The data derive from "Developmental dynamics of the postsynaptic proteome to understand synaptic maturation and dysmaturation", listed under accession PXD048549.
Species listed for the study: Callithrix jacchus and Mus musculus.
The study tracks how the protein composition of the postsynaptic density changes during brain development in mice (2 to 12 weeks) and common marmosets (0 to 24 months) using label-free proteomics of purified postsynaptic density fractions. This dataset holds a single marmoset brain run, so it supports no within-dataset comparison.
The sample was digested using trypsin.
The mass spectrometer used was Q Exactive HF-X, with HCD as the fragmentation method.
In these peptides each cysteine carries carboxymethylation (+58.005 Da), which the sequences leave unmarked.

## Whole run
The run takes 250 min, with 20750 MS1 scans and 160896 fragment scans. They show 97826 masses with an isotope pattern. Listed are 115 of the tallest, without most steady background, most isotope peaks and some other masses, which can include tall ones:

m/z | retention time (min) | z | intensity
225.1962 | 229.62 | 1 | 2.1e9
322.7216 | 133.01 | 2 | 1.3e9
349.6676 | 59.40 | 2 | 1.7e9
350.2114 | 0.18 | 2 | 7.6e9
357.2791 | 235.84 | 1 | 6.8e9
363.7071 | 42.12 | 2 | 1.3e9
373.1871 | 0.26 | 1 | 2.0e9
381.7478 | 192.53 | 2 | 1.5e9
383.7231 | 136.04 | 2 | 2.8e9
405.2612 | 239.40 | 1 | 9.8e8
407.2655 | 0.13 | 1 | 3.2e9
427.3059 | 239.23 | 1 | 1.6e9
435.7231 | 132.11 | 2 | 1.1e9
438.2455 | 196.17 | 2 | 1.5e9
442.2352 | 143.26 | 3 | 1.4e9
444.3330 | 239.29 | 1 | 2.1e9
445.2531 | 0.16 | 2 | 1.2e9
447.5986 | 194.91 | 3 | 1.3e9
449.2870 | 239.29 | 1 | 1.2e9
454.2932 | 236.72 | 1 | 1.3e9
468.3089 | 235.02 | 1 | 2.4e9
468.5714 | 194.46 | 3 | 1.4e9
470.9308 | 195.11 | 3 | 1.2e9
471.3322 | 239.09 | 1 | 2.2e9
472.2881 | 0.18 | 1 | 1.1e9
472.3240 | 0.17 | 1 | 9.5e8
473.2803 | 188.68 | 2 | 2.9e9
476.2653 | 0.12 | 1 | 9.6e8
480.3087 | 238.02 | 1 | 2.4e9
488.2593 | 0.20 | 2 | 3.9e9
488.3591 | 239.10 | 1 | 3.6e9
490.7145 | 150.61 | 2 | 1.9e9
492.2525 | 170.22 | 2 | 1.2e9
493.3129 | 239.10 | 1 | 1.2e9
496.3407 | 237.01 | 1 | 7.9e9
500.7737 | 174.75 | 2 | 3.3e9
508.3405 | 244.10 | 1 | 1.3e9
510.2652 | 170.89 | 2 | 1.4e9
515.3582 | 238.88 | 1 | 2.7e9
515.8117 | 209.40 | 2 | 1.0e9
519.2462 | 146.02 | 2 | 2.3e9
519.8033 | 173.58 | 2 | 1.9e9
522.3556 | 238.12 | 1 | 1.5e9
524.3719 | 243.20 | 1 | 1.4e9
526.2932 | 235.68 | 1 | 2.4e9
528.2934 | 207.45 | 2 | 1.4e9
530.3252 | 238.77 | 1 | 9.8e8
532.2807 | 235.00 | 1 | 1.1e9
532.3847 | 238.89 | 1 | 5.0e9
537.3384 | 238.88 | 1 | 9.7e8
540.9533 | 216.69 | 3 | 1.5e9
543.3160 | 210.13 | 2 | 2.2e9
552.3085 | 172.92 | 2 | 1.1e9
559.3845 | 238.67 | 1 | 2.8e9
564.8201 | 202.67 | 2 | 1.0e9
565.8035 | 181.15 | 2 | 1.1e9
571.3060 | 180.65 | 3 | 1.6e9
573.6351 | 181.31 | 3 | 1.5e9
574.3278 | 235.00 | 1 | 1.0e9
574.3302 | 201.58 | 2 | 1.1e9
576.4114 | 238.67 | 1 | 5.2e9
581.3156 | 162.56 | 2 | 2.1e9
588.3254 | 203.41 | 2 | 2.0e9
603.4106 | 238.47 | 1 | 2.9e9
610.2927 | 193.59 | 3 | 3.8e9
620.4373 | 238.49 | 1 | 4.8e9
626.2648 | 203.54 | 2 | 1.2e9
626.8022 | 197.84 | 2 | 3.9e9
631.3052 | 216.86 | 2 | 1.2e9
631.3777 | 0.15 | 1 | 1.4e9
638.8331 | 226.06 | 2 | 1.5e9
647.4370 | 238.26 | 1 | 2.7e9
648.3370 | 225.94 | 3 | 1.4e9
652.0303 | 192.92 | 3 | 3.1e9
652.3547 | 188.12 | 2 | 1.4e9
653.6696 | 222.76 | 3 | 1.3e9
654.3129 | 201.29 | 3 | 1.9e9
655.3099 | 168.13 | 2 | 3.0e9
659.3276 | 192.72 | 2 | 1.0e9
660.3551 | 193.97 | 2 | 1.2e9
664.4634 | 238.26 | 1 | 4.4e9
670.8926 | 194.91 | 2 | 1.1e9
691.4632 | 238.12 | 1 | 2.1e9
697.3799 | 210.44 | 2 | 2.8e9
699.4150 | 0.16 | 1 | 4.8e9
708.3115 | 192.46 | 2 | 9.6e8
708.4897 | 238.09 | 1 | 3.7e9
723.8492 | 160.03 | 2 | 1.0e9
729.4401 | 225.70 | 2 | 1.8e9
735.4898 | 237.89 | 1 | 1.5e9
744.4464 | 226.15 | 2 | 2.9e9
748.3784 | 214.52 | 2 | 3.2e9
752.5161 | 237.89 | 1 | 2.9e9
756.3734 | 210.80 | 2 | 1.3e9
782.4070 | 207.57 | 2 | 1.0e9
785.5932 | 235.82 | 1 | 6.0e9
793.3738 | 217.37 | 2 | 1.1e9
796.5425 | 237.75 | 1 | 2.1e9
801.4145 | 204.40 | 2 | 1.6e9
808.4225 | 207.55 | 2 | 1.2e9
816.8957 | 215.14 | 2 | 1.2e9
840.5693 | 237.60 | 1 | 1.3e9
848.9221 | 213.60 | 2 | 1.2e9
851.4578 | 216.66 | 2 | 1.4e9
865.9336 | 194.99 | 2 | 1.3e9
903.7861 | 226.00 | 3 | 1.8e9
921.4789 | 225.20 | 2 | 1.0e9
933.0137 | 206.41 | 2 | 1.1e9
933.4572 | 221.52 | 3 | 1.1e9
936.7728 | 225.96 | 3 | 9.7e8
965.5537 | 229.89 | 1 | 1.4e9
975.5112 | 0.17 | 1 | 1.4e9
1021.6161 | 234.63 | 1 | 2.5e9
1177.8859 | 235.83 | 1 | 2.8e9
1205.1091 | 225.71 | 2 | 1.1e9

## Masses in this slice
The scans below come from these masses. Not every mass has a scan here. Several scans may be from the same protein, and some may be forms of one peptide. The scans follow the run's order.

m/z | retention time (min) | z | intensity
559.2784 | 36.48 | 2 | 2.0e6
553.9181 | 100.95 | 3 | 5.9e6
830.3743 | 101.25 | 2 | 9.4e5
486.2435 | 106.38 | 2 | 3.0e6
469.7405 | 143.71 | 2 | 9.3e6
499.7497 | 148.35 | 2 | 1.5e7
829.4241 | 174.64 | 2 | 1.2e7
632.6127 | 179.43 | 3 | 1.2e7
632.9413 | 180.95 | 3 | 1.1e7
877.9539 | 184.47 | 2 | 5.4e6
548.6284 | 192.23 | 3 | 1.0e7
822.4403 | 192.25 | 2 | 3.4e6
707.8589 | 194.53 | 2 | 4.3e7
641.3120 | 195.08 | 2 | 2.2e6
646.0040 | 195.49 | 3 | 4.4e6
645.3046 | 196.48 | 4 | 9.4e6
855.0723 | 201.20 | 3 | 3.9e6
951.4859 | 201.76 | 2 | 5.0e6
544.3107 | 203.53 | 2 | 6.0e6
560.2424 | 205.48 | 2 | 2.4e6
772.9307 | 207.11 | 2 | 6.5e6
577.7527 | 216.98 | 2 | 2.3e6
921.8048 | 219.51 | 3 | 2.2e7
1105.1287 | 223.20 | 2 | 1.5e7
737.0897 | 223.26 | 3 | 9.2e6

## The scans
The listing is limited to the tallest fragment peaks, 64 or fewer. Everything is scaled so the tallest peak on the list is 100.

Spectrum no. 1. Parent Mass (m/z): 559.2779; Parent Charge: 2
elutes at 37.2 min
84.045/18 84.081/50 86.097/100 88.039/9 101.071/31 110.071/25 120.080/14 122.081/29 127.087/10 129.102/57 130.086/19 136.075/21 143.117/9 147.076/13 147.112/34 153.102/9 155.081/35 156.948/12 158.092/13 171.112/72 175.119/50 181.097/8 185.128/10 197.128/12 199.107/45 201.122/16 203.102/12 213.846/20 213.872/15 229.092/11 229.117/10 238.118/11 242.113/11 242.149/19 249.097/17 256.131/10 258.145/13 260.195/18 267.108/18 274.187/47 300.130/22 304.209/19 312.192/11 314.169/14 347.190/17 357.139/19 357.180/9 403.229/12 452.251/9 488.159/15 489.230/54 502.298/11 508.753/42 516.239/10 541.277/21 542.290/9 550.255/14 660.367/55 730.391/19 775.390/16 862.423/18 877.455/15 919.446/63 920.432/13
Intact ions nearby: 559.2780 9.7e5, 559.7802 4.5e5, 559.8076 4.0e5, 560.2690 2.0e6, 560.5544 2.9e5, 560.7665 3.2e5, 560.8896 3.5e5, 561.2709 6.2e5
Matches:
#1 TPGSDGTVEVR (confident)
Source protein: Immunoglobulin superfamily member 21 (IGSF21, A0A5F4VZW3)
Peak annotations:
a2 171.112
y9 919.446
y6 660.367
y1 175.119
y2 274.187
b2 199.107
y10++ 508.753
PGSD internal 357.139
y8 862.423
Imm-E-H2O 84.045
y7 775.390
y1-NH3 158.092
GTV internal 258.145
y3 403.229
y4 502.298
PGS internal 242.113
b3-H2O 238.118
b3 256.131
Imm-D 88.039
b2-H2O 181.097

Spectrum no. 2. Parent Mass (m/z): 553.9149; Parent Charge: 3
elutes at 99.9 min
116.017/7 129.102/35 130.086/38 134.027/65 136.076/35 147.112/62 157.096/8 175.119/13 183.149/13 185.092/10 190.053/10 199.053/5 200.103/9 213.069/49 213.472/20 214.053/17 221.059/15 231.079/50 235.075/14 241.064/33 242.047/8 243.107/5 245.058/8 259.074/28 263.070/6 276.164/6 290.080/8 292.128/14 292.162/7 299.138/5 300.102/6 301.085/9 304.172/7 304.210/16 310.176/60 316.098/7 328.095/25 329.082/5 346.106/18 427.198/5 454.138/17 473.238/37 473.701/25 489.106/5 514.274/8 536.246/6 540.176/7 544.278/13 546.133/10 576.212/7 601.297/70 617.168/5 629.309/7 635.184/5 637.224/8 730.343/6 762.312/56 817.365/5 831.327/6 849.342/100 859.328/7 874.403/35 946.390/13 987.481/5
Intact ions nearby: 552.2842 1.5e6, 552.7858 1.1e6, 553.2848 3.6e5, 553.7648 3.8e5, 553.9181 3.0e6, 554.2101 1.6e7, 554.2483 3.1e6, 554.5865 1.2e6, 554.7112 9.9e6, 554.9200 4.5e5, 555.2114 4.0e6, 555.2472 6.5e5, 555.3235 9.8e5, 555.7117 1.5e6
Matches:
#1 CTAQNPLGSTDTHTR (probable)
Source protein: Immunoglobulin superfamily member 21 (IGSF21, A0A5F4VZW3)
Peak annotations:
a1 134.027
y8 874.403
a2 235.075
y1 175.119
b2-H2O 245.058
y4 514.274
b3-H2O 316.098
y5 629.309
b5 576.212
b2 263.070
y2 276.164
y6 730.343
y9 987.481
y7 817.365
Probable co-eluting peptide: CPSCGAYYK/2 at m/z 554.21, with y1 147.112, b2 259.074, y2 310.176, b3 346.106, y3 473.238, y4 544.278, y5 601.297, b6 635.184, y6 762.312, y7 849.342

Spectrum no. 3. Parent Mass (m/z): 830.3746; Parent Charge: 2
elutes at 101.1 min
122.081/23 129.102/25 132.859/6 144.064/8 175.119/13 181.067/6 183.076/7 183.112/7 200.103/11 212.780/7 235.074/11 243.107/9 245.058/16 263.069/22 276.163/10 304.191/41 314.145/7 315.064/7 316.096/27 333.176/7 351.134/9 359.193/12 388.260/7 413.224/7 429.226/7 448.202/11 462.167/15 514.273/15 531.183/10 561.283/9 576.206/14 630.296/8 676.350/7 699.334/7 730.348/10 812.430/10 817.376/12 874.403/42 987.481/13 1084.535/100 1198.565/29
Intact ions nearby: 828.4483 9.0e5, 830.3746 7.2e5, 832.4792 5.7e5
Same neutral mass as scan 2, at another charge. The peaks in common include scan 2's b5, y1, y2, y4, y6, y7, y8 and y9.
Matches:
#1 CTAQNPLGSTDTHTR (confident)
Source protein: Immunoglobulin superfamily member 21 (IGSF21, A0A5F4VZW3)
Peak annotations:
y10 1084.535
y8 874.403
y11 1198.565
b3-H2O 316.096
b2 263.069
b2-H2O 245.058
y4 514.273
b4 462.167
b5 576.206
y1 175.119
y9 987.481
LGST internal 359.193
y7 817.376
AQ internal 200.103
a2 235.074
y6 730.348
y2 276.163
QN internal 243.107
AQN internal 314.145
y3 413.224
y13++ 699.334

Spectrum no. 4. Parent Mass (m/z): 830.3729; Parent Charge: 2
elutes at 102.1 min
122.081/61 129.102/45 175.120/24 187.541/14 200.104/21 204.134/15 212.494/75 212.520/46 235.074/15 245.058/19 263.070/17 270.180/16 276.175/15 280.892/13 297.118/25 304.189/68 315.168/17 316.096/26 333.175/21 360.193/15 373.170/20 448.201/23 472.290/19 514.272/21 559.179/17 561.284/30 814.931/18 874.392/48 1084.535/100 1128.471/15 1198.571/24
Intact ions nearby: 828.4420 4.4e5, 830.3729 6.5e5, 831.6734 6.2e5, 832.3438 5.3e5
The same precursor as scan 3. Recurring here: that scan's b2, y1, y4, y8, y10 and y11.
Matches:
#1 CTAQNPLGSTDTHTR (probable)
Source protein: Immunoglobulin superfamily member 21 (IGSF21, A0A5F4VZW3)
Peak annotations:
y10 1084.535
y8 874.392
b3-H2O 316.096
y11 1198.571
y1 175.120
y4 514.272
b2-H2O 245.058
b5-NH3 559.179
b2 263.070
b11-H2O 1128.471
a2 235.074

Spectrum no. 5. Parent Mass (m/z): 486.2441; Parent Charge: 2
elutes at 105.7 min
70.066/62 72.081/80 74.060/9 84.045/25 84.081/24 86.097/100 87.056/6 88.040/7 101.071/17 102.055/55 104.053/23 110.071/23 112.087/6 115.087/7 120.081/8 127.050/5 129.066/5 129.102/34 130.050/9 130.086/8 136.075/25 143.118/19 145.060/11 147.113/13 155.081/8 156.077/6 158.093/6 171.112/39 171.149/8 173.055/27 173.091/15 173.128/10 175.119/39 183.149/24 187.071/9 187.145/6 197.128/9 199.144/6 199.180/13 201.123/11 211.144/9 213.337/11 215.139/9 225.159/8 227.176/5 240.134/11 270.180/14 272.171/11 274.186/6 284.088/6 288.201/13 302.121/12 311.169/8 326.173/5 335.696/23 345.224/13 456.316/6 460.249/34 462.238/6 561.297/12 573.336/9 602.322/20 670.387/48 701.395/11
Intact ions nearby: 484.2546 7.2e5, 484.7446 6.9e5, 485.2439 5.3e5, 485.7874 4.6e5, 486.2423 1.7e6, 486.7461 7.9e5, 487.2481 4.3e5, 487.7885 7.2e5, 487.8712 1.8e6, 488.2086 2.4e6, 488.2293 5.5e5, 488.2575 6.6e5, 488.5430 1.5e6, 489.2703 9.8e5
Matches:
#1 DGEPIDAVR (confident)
Source protein: Immunoglobulin superfamily member 21 (IGSF21, A0A5F4VZW3)
Peak annotations:
Imm-L/I 86.097
Imm-V 72.081
Imm-P 70.066
Imm-E 102.055
y6 670.387
y1 175.119
AV internal 171.112
y4 460.249
b2 173.055
Imm-E-H2O 84.045
PI-CO internal 183.149
y6++ 335.696
AV-CO internal 143.118
y3 345.224
a2 145.060
GE internal 187.071
y5 573.336
PI internal 211.144
a1 88.040
y2 274.186
b3-H2O 284.088
y1-NH3 158.093
Imm-R-NH3 112.087
PID internal 326.173

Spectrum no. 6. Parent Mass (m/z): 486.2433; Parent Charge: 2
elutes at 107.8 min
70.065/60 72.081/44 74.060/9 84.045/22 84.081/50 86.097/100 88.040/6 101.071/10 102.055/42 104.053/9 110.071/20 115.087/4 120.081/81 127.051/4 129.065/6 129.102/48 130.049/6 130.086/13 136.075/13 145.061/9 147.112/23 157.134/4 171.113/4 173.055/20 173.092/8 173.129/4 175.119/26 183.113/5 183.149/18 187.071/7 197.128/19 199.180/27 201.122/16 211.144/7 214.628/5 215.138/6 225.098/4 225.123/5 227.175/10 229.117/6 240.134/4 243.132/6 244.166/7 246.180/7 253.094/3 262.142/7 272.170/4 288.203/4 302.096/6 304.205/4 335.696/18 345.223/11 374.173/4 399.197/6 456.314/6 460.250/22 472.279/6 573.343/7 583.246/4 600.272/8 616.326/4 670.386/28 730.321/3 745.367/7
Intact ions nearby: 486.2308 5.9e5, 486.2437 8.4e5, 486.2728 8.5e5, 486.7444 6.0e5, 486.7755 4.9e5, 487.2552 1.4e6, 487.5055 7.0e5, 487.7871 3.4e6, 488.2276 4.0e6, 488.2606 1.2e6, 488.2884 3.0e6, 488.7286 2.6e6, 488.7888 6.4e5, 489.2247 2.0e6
The same precursor as scan 5, but 2 min later. The peaks in common include scan 5's b2, y1, y3, y4, y6 and y6++.
Matches:
#1 DGEPIDAVR (confident)
Source protein: Immunoglobulin superfamily member 21 (IGSF21, A0A5F4VZW3)
Peak annotations:
Imm-L/I 86.097
Imm-P 70.065
Imm-V 72.081
Imm-E 102.055
y6 670.386
y1 175.119
Imm-E-H2O 84.045
y4 460.250
b2 173.055
y6++ 335.696
y3 345.223
a2 145.061
a1 88.040
b3 302.096

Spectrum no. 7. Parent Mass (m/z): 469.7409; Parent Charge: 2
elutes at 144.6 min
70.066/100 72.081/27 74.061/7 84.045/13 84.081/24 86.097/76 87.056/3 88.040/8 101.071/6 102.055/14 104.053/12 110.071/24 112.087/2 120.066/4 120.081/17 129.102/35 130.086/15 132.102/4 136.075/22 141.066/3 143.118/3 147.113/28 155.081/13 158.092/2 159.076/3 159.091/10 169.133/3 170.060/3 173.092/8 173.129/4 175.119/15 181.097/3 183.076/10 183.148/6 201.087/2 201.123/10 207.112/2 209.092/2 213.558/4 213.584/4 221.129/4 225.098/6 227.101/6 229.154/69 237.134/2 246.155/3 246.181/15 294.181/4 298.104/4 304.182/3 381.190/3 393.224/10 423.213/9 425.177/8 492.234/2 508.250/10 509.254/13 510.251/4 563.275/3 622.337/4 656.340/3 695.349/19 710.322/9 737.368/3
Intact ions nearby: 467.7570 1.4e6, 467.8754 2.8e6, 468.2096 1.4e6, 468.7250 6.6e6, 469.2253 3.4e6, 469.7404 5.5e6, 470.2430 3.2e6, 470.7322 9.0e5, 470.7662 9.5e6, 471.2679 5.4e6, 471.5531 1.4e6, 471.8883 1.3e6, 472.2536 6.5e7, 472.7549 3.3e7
Matches:
#1 WVHSAEPI (probable)
Source protein: Immunoglobulin superfamily member 21 (IGSF21, A0A5F4VZW3)
Peak annotations:
Imm-P 70.066
Imm-L/I 86.097
y2 229.154
Imm-V 72.081
Imm-H 110.071
Imm-E 102.055
Imm-E-H2O 84.045
AE-H2O internal 183.076
Imm-W 159.091
b6 710.322
b3 423.213
HSAE internal 425.177
AE-CO internal 173.092
HS internal 225.098
EP internal 227.101
b4 510.251
y1 132.102
SA-H2O internal 141.066
SA internal 159.076
b5-H2O 563.275
AE internal 201.087
b4-H2O 492.234
VH internal 237.134
EP-H2O internal 209.092

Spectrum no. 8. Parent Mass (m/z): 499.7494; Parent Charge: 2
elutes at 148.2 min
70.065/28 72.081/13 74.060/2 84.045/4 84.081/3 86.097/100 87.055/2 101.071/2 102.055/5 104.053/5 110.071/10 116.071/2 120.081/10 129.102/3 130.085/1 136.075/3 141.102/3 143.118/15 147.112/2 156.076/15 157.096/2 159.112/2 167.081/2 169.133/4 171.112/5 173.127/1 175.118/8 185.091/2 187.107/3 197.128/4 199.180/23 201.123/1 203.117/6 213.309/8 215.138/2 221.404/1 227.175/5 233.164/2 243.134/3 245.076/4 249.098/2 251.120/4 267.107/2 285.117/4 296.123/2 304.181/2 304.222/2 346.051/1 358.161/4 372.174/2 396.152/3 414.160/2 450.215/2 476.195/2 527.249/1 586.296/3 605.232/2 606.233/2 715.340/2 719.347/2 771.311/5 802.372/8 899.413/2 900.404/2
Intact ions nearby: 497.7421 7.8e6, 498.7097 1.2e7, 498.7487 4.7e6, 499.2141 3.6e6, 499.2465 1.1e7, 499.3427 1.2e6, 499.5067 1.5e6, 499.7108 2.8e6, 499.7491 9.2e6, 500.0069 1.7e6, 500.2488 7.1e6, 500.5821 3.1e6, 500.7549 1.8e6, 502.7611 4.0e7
Matches:
#1 VPSEFTYR (confident)
Source protein: GDNF family receptor alpha-2 (GFRA2, U3EFF3)
Peak annotations:
Imm-P 70.065
Imm-V 72.081
Imm-F 120.081
y1 175.118
y6 802.372
Imm-E 102.055
Imm-E-H2O 84.045
b2 197.128
a2 169.133
Imm-Y 136.075
y4 586.296
Imm-T 74.060
y5 715.340
y7++ 450.215

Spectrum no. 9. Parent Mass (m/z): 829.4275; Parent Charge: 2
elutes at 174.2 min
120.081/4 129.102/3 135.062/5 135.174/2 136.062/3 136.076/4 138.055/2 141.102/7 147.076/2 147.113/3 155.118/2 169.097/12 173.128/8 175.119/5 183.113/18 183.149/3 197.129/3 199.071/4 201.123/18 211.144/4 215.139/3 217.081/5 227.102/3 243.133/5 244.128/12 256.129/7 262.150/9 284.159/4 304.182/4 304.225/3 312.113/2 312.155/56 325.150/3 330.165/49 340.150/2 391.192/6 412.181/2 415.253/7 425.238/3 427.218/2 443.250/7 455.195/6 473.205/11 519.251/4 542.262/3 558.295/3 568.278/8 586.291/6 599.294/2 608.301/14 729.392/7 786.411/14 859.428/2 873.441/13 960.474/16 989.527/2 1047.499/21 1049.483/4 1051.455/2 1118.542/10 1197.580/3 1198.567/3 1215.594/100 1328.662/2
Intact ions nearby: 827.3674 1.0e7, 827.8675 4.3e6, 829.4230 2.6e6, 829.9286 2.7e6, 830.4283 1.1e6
Matches:
#1 LSELPASSSGPLQESR (confident)
Source protein: Immunoglobulin superfamily member 21 (IGSF21, A0A5F4VZW3)
Peak annotations:
y12 1215.594
b3-H2O 312.155
b3 330.165
y10 1047.499
b2-H2O 183.113
b2 201.123
y9 960.474
y12++ 608.301
y7 786.411
y8 873.441
PA internal 169.097
y11 1118.542
y2 262.150
a2 173.128
b4 443.250
PA-CO internal 141.102
a4 415.253
y6 729.392
PAS internal 256.129
y3 391.192
y1 175.119
EL internal 243.133
SE internal 217.081
SE-H2O internal 199.071
y4 519.251
LP internal 211.144
EL-CO internal 215.139
y12-NH3 1198.567
b4-H2O 425.238
LP-CO internal 183.149
y12-H2O 1197.580
SELP internal 427.218
y12-H2O++ 599.294

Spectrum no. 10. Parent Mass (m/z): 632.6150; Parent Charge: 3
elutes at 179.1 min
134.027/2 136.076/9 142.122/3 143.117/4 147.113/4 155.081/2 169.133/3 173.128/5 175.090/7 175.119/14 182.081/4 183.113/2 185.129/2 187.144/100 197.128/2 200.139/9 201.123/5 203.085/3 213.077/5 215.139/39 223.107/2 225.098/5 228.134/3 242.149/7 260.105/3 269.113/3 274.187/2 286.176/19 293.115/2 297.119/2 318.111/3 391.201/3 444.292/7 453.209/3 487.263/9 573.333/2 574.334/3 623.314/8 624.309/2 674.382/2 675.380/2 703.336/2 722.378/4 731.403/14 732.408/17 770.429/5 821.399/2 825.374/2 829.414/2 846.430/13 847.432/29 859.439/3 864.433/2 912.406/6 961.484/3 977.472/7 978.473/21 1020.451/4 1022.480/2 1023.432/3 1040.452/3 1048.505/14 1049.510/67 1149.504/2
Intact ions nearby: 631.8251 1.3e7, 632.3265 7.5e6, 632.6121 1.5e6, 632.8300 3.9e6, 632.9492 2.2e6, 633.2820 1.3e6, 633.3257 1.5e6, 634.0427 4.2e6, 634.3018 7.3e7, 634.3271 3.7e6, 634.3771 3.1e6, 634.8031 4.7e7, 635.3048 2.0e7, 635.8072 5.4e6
Matches:
#1 ISDNGPYECHVGIYDR (probable)
Source protein: Immunoglobulin superfamily member 21 (IGSF21, A0A5F4VZW3)
Peak annotations:
y1 175.119
Imm-Y 136.076
y5 623.314
a2 173.128
b2 201.123
y8 1020.451
y6 722.378
y7 859.439
y3 453.209
b2-H2O 183.113
y9 1149.504

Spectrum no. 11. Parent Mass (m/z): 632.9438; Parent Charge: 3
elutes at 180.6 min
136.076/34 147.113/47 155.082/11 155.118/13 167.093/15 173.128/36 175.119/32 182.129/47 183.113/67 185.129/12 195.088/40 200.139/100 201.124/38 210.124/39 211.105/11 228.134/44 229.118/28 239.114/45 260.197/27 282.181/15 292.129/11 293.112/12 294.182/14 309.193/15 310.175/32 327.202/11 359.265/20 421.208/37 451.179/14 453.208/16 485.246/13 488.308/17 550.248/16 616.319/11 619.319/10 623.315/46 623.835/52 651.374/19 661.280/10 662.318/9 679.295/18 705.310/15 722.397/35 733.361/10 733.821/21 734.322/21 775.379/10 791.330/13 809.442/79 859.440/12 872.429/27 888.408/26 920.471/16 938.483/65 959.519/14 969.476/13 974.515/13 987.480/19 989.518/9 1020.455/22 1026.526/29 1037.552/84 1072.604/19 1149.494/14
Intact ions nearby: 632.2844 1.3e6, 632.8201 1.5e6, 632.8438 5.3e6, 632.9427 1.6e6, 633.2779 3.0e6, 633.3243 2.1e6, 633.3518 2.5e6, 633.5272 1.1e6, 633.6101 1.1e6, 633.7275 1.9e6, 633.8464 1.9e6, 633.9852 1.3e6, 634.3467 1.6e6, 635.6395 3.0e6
Compared with scan 10, this peptide measures about 0.99 Da heavier. Shared peaks include scan 10's b2, y1, y3, y5, y7, y8 and y9.
Matches:
#1 ISDN[+0.9840]GPYECHVGIYDR (probable)
Source protein: Immunoglobulin superfamily member 21 (IGSF21, A0A5F4VZW3)
Peak annotations:
b2-H2O 183.113
y5 623.315
b2 201.124
a2 173.128
Imm-Y 136.076
y1 175.119
y8 1020.455
y12++ 13C 734.322
y12++ 733.821
y3 453.208
y11++ 705.310
y9 1149.494
y13++ 791.330
y7 859.440

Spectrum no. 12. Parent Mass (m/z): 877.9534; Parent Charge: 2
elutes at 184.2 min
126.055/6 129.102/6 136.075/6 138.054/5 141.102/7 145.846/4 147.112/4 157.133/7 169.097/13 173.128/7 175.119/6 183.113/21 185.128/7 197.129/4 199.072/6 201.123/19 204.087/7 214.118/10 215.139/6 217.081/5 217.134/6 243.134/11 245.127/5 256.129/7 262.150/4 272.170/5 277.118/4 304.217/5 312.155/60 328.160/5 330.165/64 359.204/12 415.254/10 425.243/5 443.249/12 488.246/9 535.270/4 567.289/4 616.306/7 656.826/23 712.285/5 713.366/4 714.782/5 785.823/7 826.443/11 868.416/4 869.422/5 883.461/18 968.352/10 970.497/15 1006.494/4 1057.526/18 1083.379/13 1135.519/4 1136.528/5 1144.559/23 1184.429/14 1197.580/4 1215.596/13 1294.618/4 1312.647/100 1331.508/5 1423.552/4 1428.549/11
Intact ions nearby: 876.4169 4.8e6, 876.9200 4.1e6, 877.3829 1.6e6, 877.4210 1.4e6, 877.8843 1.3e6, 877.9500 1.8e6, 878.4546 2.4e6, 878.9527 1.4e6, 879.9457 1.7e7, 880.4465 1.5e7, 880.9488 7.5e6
Compared with scan 9, the neutral mass is about 97.05 Da heavier. Recurring here: that scan's b2, b3 and b4. Moved by the same mass: scan 9's y1 to 272.170 (y2 here), y2 to 359.204 (y3 here), y3 to 488.246 (y4 here), y4 to 616.306 (y5 here), y6 to 826.443 (y7 here).
Matches:
#1 LSELPASSSGPLQESRP (confident)
Source protein: Immunoglobulin superfamily member 21 (IGSF21, A0A5F4VZW3)
Peak annotations:
y13 1312.647
b3 330.165
b3-H2O 312.155
y13++ 656.826
y11 1144.559
b2-H2O 183.113
b2 201.123
y8 883.461
y10 1057.526
y9 970.497
y12 1215.596
PA internal 169.097
y3 359.204
b4 443.249
EL internal 243.134
y7 826.443
a4 415.254
y4 488.246
PAS internal 256.129
y5 616.306
PA-CO internal 141.102
a2 173.128
SE-H2O internal 199.072
EL-CO internal 215.139
SE internal 217.081
b4-H2O 425.243
y2 272.170
y14++ 713.366
y12-H2O 1197.580

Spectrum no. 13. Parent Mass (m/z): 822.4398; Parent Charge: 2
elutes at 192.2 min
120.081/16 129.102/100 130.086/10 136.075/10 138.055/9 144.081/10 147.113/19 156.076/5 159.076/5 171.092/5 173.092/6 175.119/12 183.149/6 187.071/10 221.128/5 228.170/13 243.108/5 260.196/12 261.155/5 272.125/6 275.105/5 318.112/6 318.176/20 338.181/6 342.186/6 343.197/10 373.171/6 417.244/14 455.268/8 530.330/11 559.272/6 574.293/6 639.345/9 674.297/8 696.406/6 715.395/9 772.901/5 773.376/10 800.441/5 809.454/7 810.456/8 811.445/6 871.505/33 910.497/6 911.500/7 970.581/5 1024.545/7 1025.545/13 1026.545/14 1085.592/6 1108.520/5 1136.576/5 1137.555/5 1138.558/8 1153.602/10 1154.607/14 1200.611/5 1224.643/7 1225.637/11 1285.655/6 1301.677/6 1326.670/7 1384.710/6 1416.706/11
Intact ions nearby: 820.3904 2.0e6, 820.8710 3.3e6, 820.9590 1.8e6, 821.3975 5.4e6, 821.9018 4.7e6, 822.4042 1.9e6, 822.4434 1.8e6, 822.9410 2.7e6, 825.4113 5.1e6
Matches:
#1 VKDTDDVPMILVGNK (confident)
Source protein: Ras-related protein Rap-1b (Rap1b, Q99JI6, Mus musculus)
Peak annotations:
y1-H2O 129.102
y8 871.505
y3 318.176
y1 147.113
y4 417.244
b2 228.170
y13 1416.706
y5 530.330
y1-NH3 130.086
b7 773.376
b3 343.197
b6 674.297
PMIL internal 455.268
b5 559.272
y12 1301.677
y10 1085.592
PMI internal 342.186
y9 970.581
y14++ 772.901
y2 261.155
Probable co-eluting peptide: DAMTAQNTGISTLYR/2 at m/z 821.40, with y1 175.119, b2 187.071, b3 318.112, y2 338.181, y5 639.345, y7 809.454, y8 910.497, y9 1024.545

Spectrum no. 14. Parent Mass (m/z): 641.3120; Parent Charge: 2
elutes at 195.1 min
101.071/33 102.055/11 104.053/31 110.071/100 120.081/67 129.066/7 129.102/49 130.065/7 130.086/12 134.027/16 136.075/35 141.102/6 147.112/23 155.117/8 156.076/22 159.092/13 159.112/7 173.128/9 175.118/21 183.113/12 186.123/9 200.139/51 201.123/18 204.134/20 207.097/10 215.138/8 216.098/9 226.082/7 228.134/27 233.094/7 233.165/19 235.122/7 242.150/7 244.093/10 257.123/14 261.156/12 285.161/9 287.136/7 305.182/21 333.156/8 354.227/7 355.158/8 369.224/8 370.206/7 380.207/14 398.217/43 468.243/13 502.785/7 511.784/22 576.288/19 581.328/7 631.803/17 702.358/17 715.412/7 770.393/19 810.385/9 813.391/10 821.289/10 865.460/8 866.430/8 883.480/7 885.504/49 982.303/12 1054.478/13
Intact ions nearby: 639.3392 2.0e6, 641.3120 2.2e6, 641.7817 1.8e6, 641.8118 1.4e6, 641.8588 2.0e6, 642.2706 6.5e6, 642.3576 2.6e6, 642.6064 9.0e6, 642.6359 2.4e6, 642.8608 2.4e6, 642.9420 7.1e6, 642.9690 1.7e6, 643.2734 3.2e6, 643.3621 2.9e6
Matches:
#1 NLGMTDAFEVGK (probable)
Source protein: Serpin B6 (LOC128928155, H9KWS4)
Peak annotations:
Imm-F 120.081
a2 200.139
y1-H2O 129.102
Imm-M 104.053
b2 228.134
y1 147.112
y2 204.134
y10 1054.478
y1-NH3 130.086
Imm-E 102.055
y2-H2O 186.123
b3 285.161
y8 866.430

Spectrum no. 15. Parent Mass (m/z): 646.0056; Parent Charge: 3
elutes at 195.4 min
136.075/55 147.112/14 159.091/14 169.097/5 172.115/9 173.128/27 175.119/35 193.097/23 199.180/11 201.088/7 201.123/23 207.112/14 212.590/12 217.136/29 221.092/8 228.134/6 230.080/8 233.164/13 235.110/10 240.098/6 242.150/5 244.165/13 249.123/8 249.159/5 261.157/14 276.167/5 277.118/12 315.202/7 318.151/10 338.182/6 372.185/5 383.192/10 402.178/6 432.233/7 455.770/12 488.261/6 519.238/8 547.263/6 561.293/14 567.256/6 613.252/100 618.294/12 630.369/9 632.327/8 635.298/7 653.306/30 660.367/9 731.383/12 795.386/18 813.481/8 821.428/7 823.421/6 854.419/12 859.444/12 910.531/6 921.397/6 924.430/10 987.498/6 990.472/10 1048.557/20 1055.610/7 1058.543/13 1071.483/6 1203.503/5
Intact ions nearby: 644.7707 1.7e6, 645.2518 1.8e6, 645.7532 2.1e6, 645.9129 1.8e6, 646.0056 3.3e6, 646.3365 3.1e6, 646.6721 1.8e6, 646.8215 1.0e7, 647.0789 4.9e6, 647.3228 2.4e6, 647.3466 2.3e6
Matches:
#1 HPALSM[+15.9949]PMQAEVTLVAPK (probable)
Source protein: Immunoglobulin superfamily member 21 (IGSF21, A0A5F4VZW3)
Peak annotations:
b6 653.306
y1 147.112
y2 244.165
y9-NH3++ 455.770
b6-H2O++ 318.151
y3 315.202
y10 1055.610
b6-H2O 635.298
y9-NH3 910.531
b5-H2O 488.261
Probable co-eluting peptide: GYFEYIEENK/2 at m/z 646.30, with b2 221.092, y2 261.157, y4 519.238, y5 632.327, y6 795.386, y7 924.430

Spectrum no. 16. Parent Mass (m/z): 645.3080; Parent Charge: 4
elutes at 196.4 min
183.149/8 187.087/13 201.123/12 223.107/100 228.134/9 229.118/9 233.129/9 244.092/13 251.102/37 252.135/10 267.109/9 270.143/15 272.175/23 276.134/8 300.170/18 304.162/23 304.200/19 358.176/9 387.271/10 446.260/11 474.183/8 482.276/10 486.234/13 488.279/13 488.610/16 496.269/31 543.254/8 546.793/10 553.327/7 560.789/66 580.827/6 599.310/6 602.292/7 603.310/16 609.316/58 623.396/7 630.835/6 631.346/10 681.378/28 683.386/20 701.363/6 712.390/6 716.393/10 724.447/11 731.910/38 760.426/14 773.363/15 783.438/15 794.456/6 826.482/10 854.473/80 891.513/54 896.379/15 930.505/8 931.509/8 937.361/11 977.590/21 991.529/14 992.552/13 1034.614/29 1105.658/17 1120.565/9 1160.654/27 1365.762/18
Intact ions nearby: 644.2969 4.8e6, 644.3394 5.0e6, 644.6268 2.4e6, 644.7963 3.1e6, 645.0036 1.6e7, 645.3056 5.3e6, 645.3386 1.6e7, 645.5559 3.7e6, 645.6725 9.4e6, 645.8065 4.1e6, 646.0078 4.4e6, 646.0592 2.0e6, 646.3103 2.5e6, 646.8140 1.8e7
Matches:
#1 VKDTDDVPM[+15.9949]ILVGNKCDLEDER (possible)
Source protein: Ras-related protein Rap-1b (Rap1b, Q99JI6, Mus musculus), if the peptide is right
Peak annotations:
y2 304.162
b7 773.363
y7 937.361

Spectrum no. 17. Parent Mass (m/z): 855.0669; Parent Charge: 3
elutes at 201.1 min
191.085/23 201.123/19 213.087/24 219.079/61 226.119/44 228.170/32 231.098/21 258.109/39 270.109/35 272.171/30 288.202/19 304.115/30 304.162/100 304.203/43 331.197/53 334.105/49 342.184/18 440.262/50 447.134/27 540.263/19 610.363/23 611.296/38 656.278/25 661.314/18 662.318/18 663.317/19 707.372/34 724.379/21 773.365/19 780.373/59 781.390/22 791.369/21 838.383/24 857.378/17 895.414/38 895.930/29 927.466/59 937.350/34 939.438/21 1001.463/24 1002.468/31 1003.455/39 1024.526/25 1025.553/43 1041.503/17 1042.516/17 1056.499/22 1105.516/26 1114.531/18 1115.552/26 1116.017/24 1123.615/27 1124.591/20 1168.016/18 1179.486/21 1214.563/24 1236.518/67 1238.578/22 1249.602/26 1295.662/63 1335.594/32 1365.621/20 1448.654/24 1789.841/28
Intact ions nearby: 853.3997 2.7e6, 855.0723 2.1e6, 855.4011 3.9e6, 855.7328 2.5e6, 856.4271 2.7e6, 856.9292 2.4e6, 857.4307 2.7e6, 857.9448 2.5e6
Matches:
#1 VKDTDDVPMILVGNKCDLEDER isolated at M+1 (probable)
Source protein: Ras-related protein Rap-1b (Rap1b, Q99JI6, Mus musculus)
Peak annotations:
y2 304.162
y10 1236.518
y15++ 895.414
y7 937.350
y11 1335.594
b2 228.170
y17++ 1002.468
y15 1789.841
DTDD internal 447.134
b6-H2O 656.278
y12 1448.654
y14-NH3++ 838.383
b9 1001.463
y13++ 781.390
y9 1179.486
b7 773.365
y5 13C 662.318
y5 661.314
y20++ 1168.016
PMI internal 342.184
b10 1114.531

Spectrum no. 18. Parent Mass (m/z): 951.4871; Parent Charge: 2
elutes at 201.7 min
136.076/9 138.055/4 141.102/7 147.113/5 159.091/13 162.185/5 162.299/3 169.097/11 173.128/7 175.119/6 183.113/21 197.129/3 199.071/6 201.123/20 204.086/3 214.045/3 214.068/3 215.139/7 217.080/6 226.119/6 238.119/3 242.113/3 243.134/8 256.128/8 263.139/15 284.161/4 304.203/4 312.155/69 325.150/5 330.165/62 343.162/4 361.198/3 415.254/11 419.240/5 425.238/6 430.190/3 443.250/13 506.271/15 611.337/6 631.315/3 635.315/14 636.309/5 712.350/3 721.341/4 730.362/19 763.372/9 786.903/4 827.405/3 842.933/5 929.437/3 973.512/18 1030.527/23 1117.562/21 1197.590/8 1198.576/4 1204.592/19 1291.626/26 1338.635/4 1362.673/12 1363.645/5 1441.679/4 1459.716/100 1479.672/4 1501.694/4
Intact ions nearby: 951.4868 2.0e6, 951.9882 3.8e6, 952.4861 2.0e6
Compared with scan 12, the neutral mass is about 147.07 Da heavier. Shared peaks include that scan's b2, b3 and b4. Moved by the same mass: scan 12's y2 to 419.240 (y3 here), y3 to 506.271 (y4 here), y4 to 635.315 (y5 here), y5 to 763.372 (y6 here), y7 to 973.512 (y8 here).
Matches:
#1 LSELPASSSGPLQESRPF (confident)
Source protein: Immunoglobulin superfamily member 21 (IGSF21, A0A5F4VZW3)
Peak annotations:
y14 1459.716
b3-H2O 312.155
b3 330.165
y12 1291.626
y9 1030.527
b2-H2O 183.113
y10 1117.562
b2 201.123
y11 1204.592
y14++ 730.362
y8 973.512
y4 506.271
y2 263.139
y5 635.315
b4 443.250
y13 1362.673
a4 415.254
PA internal 169.097
y6 763.372
PAS internal 256.128
EL internal 243.134
PA-CO internal 141.102
a2 173.128
EL-CO internal 215.139
SE internal 217.080
b6 611.337
SE-H2O internal 199.071
b4-H2O 425.238
y3 419.240
PASS internal 343.162
y15++ 786.903
SGP internal 242.113
PAS-H2O internal 238.119
PASSS internal 430.190

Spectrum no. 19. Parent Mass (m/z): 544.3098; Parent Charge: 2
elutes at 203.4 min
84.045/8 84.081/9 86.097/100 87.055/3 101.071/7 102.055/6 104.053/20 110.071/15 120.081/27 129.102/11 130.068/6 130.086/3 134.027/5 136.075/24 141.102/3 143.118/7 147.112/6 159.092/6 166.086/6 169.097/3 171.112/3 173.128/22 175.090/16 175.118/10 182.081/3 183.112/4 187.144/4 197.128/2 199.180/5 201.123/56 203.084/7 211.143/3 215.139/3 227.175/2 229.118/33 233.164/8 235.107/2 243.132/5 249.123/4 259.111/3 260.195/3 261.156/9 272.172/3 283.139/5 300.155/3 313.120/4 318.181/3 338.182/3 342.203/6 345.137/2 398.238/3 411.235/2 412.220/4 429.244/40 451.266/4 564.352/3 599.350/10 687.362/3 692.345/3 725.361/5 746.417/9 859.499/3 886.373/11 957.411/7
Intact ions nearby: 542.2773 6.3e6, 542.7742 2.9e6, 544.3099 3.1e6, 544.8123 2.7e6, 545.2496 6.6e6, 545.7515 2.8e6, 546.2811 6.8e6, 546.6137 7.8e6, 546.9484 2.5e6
Matches:
#1 DILFGIPANK (confident)
Source protein: DLG associated protein 1 (DLGAP1, A0A8I3ZYF1)
Peak annotations:
Imm-L/I 86.097
a2 201.123
y4 429.244
b2 229.118
Imm-F 120.081
y1-H2O 129.102
y6 599.350
y2 261.156
y7 746.417
Imm-K-NH3 84.081
GI-CO internal 143.118
b3 342.203
y1 147.112
PAN internal 283.139
IL-CO internal 199.180
y4-NH3 412.220
GI internal 171.112
LFG internal 318.181
y1-NH3 130.086
Imm-N 87.055
PA-CO internal 141.102
PA internal 169.097
y8 859.499
IP internal 211.143
IL internal 227.175
y4-H2O 411.235

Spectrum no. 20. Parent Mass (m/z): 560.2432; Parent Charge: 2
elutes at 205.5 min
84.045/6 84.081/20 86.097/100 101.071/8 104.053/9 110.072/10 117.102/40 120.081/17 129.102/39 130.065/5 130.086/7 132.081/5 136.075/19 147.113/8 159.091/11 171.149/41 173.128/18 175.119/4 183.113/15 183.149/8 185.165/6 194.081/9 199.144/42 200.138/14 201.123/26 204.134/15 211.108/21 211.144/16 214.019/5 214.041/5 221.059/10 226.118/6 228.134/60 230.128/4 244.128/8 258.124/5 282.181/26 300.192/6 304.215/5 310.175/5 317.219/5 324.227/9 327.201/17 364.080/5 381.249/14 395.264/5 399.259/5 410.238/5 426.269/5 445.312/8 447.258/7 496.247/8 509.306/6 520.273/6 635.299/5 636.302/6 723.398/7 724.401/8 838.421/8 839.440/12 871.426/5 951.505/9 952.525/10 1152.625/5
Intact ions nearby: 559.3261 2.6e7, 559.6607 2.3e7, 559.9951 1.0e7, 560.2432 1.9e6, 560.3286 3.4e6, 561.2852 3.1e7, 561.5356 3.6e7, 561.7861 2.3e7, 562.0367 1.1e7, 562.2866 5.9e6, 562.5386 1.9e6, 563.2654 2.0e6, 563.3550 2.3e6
Matches:
#1 SCDFLSSFR (probable)
Source protein: Serpin B6 (LOC128928155, H9KWS4)
Peak annotations:
Imm-L/I 86.097
Imm-F 120.081
a2 221.059
y4 496.247
b3 364.080
y7 871.426
y1 175.119

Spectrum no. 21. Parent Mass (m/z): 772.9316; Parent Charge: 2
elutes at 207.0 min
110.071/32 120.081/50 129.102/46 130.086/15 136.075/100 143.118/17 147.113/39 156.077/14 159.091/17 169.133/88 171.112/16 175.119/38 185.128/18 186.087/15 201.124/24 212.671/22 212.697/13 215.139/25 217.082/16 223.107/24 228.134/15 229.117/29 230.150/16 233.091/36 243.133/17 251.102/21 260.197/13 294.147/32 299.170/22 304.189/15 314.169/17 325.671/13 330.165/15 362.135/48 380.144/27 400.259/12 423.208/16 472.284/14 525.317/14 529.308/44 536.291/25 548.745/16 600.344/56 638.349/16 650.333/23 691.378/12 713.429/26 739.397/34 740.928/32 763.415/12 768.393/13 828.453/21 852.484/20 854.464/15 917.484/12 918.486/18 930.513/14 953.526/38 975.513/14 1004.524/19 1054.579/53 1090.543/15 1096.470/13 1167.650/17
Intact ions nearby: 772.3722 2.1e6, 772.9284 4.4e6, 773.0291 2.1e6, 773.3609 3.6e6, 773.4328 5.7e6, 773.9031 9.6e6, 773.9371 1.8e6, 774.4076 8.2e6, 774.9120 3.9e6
Matches:
#1 IAELLSPGTVDSLTK isolated at M+1 (likely)
Source protein: Serpin B6 (LOC128928155, H9KWS4), if the peptide is right
Peak annotations:
y1-H2O 129.102
y1 147.113
y10 1004.524
b2 185.128
y9 13C 918.486
b3 314.169
y2-H2O 230.150
y1-NH3 130.086
y7 763.415
y9 917.484

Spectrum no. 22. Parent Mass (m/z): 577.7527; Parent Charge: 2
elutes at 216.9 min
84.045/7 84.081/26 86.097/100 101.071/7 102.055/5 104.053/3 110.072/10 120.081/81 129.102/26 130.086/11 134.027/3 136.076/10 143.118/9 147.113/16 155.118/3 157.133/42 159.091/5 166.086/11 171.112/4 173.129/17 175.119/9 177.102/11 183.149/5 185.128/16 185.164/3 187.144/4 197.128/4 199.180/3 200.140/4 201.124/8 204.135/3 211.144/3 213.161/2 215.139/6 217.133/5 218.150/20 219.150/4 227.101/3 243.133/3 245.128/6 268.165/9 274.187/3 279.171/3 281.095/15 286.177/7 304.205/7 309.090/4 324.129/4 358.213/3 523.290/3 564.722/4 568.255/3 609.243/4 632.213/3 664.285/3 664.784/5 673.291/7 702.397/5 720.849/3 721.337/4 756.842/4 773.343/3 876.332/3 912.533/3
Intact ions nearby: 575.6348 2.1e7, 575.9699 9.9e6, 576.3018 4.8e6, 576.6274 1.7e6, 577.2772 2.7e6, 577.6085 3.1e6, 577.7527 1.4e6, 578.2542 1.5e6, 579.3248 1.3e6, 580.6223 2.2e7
Matches: none found

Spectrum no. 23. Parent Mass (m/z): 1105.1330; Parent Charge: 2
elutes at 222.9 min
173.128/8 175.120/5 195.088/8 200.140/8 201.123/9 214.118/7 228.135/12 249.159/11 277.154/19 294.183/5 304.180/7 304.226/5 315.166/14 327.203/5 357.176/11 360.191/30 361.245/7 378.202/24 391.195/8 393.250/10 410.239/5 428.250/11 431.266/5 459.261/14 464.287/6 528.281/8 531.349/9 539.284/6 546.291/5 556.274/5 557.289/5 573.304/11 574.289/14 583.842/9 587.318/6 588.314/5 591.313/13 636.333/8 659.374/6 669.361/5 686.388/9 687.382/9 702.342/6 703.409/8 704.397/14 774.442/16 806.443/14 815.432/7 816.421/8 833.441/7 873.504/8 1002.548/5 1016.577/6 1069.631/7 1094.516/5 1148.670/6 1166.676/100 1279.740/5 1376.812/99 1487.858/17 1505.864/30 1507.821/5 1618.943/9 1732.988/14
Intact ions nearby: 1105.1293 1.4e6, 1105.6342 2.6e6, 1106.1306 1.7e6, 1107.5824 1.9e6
Matches:
#1 YLTVNIEPLPPVVAGDAVTLK (confident)
Source protein: Immunoglobulin superfamily member 21 (IGSF21, A0A5F4VZW3)
Peak annotations:
y12 1166.676
y14 1376.812
y15 1505.864
b3-H2O 360.191
b3 378.202
b2 277.154
y15-H2O 1487.858
y8 774.442
b6 704.397
y17 1732.988
b4-H2O 459.261
TVN internal 315.166
b5-NH3 574.289
b5 591.313
NI internal 228.135
a2 249.159
LTVN internal 428.250
b5-H2O 573.304
NIE internal 357.176
PPVV internal 393.250
b6-H2O 686.388
y12++ 583.842
y5 531.349
y16 1618.943
TV internal 201.123
y9 873.504
NI-CO internal 200.140
b7-NH3 816.421
TV-CO internal 173.128
y11 1069.631
y3 361.245
b7 833.441
b7-H2O 815.432
VN internal 214.118
y12-H2O 1148.670
PPVVA internal 464.287
PVVAGD internal 539.284
VNI internal 327.203
PPV internal 294.183

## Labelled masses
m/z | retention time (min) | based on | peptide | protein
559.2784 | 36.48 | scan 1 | TPGSDGTVEVR | IGSF21
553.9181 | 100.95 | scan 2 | CTAQNPLGSTDTHTR | IGSF21
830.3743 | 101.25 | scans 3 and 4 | CTAQNPLGSTDTHTR | IGSF21
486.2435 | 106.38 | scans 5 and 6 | DGEPIDAVR | IGSF21
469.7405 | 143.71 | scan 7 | WVHSAEPI | IGSF21
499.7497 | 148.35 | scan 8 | VPSEFTYR | GFRA2
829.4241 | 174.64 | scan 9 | LSELPASSSGPLQESR | IGSF21
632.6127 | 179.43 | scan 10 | ISDNGPYECHVGIYDR | IGSF21
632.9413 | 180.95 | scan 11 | ISDN[+0.9840]GPYECHVGIYDR | IGSF21
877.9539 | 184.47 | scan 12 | LSELPASSSGPLQESRP | IGSF21
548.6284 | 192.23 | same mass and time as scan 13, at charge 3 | VKDTDDVPMILVGNK | Rap1b
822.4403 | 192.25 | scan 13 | VKDTDDVPMILVGNK | Rap1b
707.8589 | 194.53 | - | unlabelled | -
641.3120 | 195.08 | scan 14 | NLGMTDAFEVGK | Serpin B6 (H9KWS4)
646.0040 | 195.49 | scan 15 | HPALSM[+15.9949]PMQAEVTLVAPK | IGSF21
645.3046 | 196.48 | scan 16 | VKDTDDVPM[+15.9949]ILVGNKCDLEDER (uncertain) | Rap1b, if the peptide is right
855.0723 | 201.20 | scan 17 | VKDTDDVPMILVGNKCDLEDER isolated at M+1 | Rap1b
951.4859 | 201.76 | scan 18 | LSELPASSSGPLQESRPF | IGSF21
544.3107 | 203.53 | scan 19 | DILFGIPANK | DLGAP1
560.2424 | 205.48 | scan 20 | SCDFLSSFR | Serpin B6 (H9KWS4)
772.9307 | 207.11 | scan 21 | IAELLSPGTVDSLTK isolated at M+1 (uncertain) | Serpin B6 (H9KWS4), if the peptide is right
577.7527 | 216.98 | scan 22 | unlabelled | -
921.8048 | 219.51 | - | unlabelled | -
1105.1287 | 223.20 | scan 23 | YLTVNIEPLPPVVAGDAVTLK | IGSF21
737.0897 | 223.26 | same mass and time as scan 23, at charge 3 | YLTVNIEPLPPVVAGDAVTLK | IGSF21

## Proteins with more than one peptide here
- Scans 1, 2, 3, 4, 5, 6, 7, 9, 10, 11, 12, 15, 18 and 23: 10 peptides of Immunoglobulin superfamily member 21 (IGSF21, A0A5F4VZW3). These scans cover residues 25-45, 108-123, 186-212, 277-284, 292-302, 325-342 and 413-427 of its 468 residues.
- Scans 13 and 17: 2 peptides of Ras-related protein Rap-1b (Rap1b, Q99JI6, Mus musculus). These scans cover residues 103-124 of its 184 residues. Scan 16 may belong here too.
- Scans 14 and 20: 2 peptides of Serpin B6 (LOC128928155, H9KWS4). These scans cover residues 121-129 and 310-321 of its 398 residues. Scan 21 may belong here too.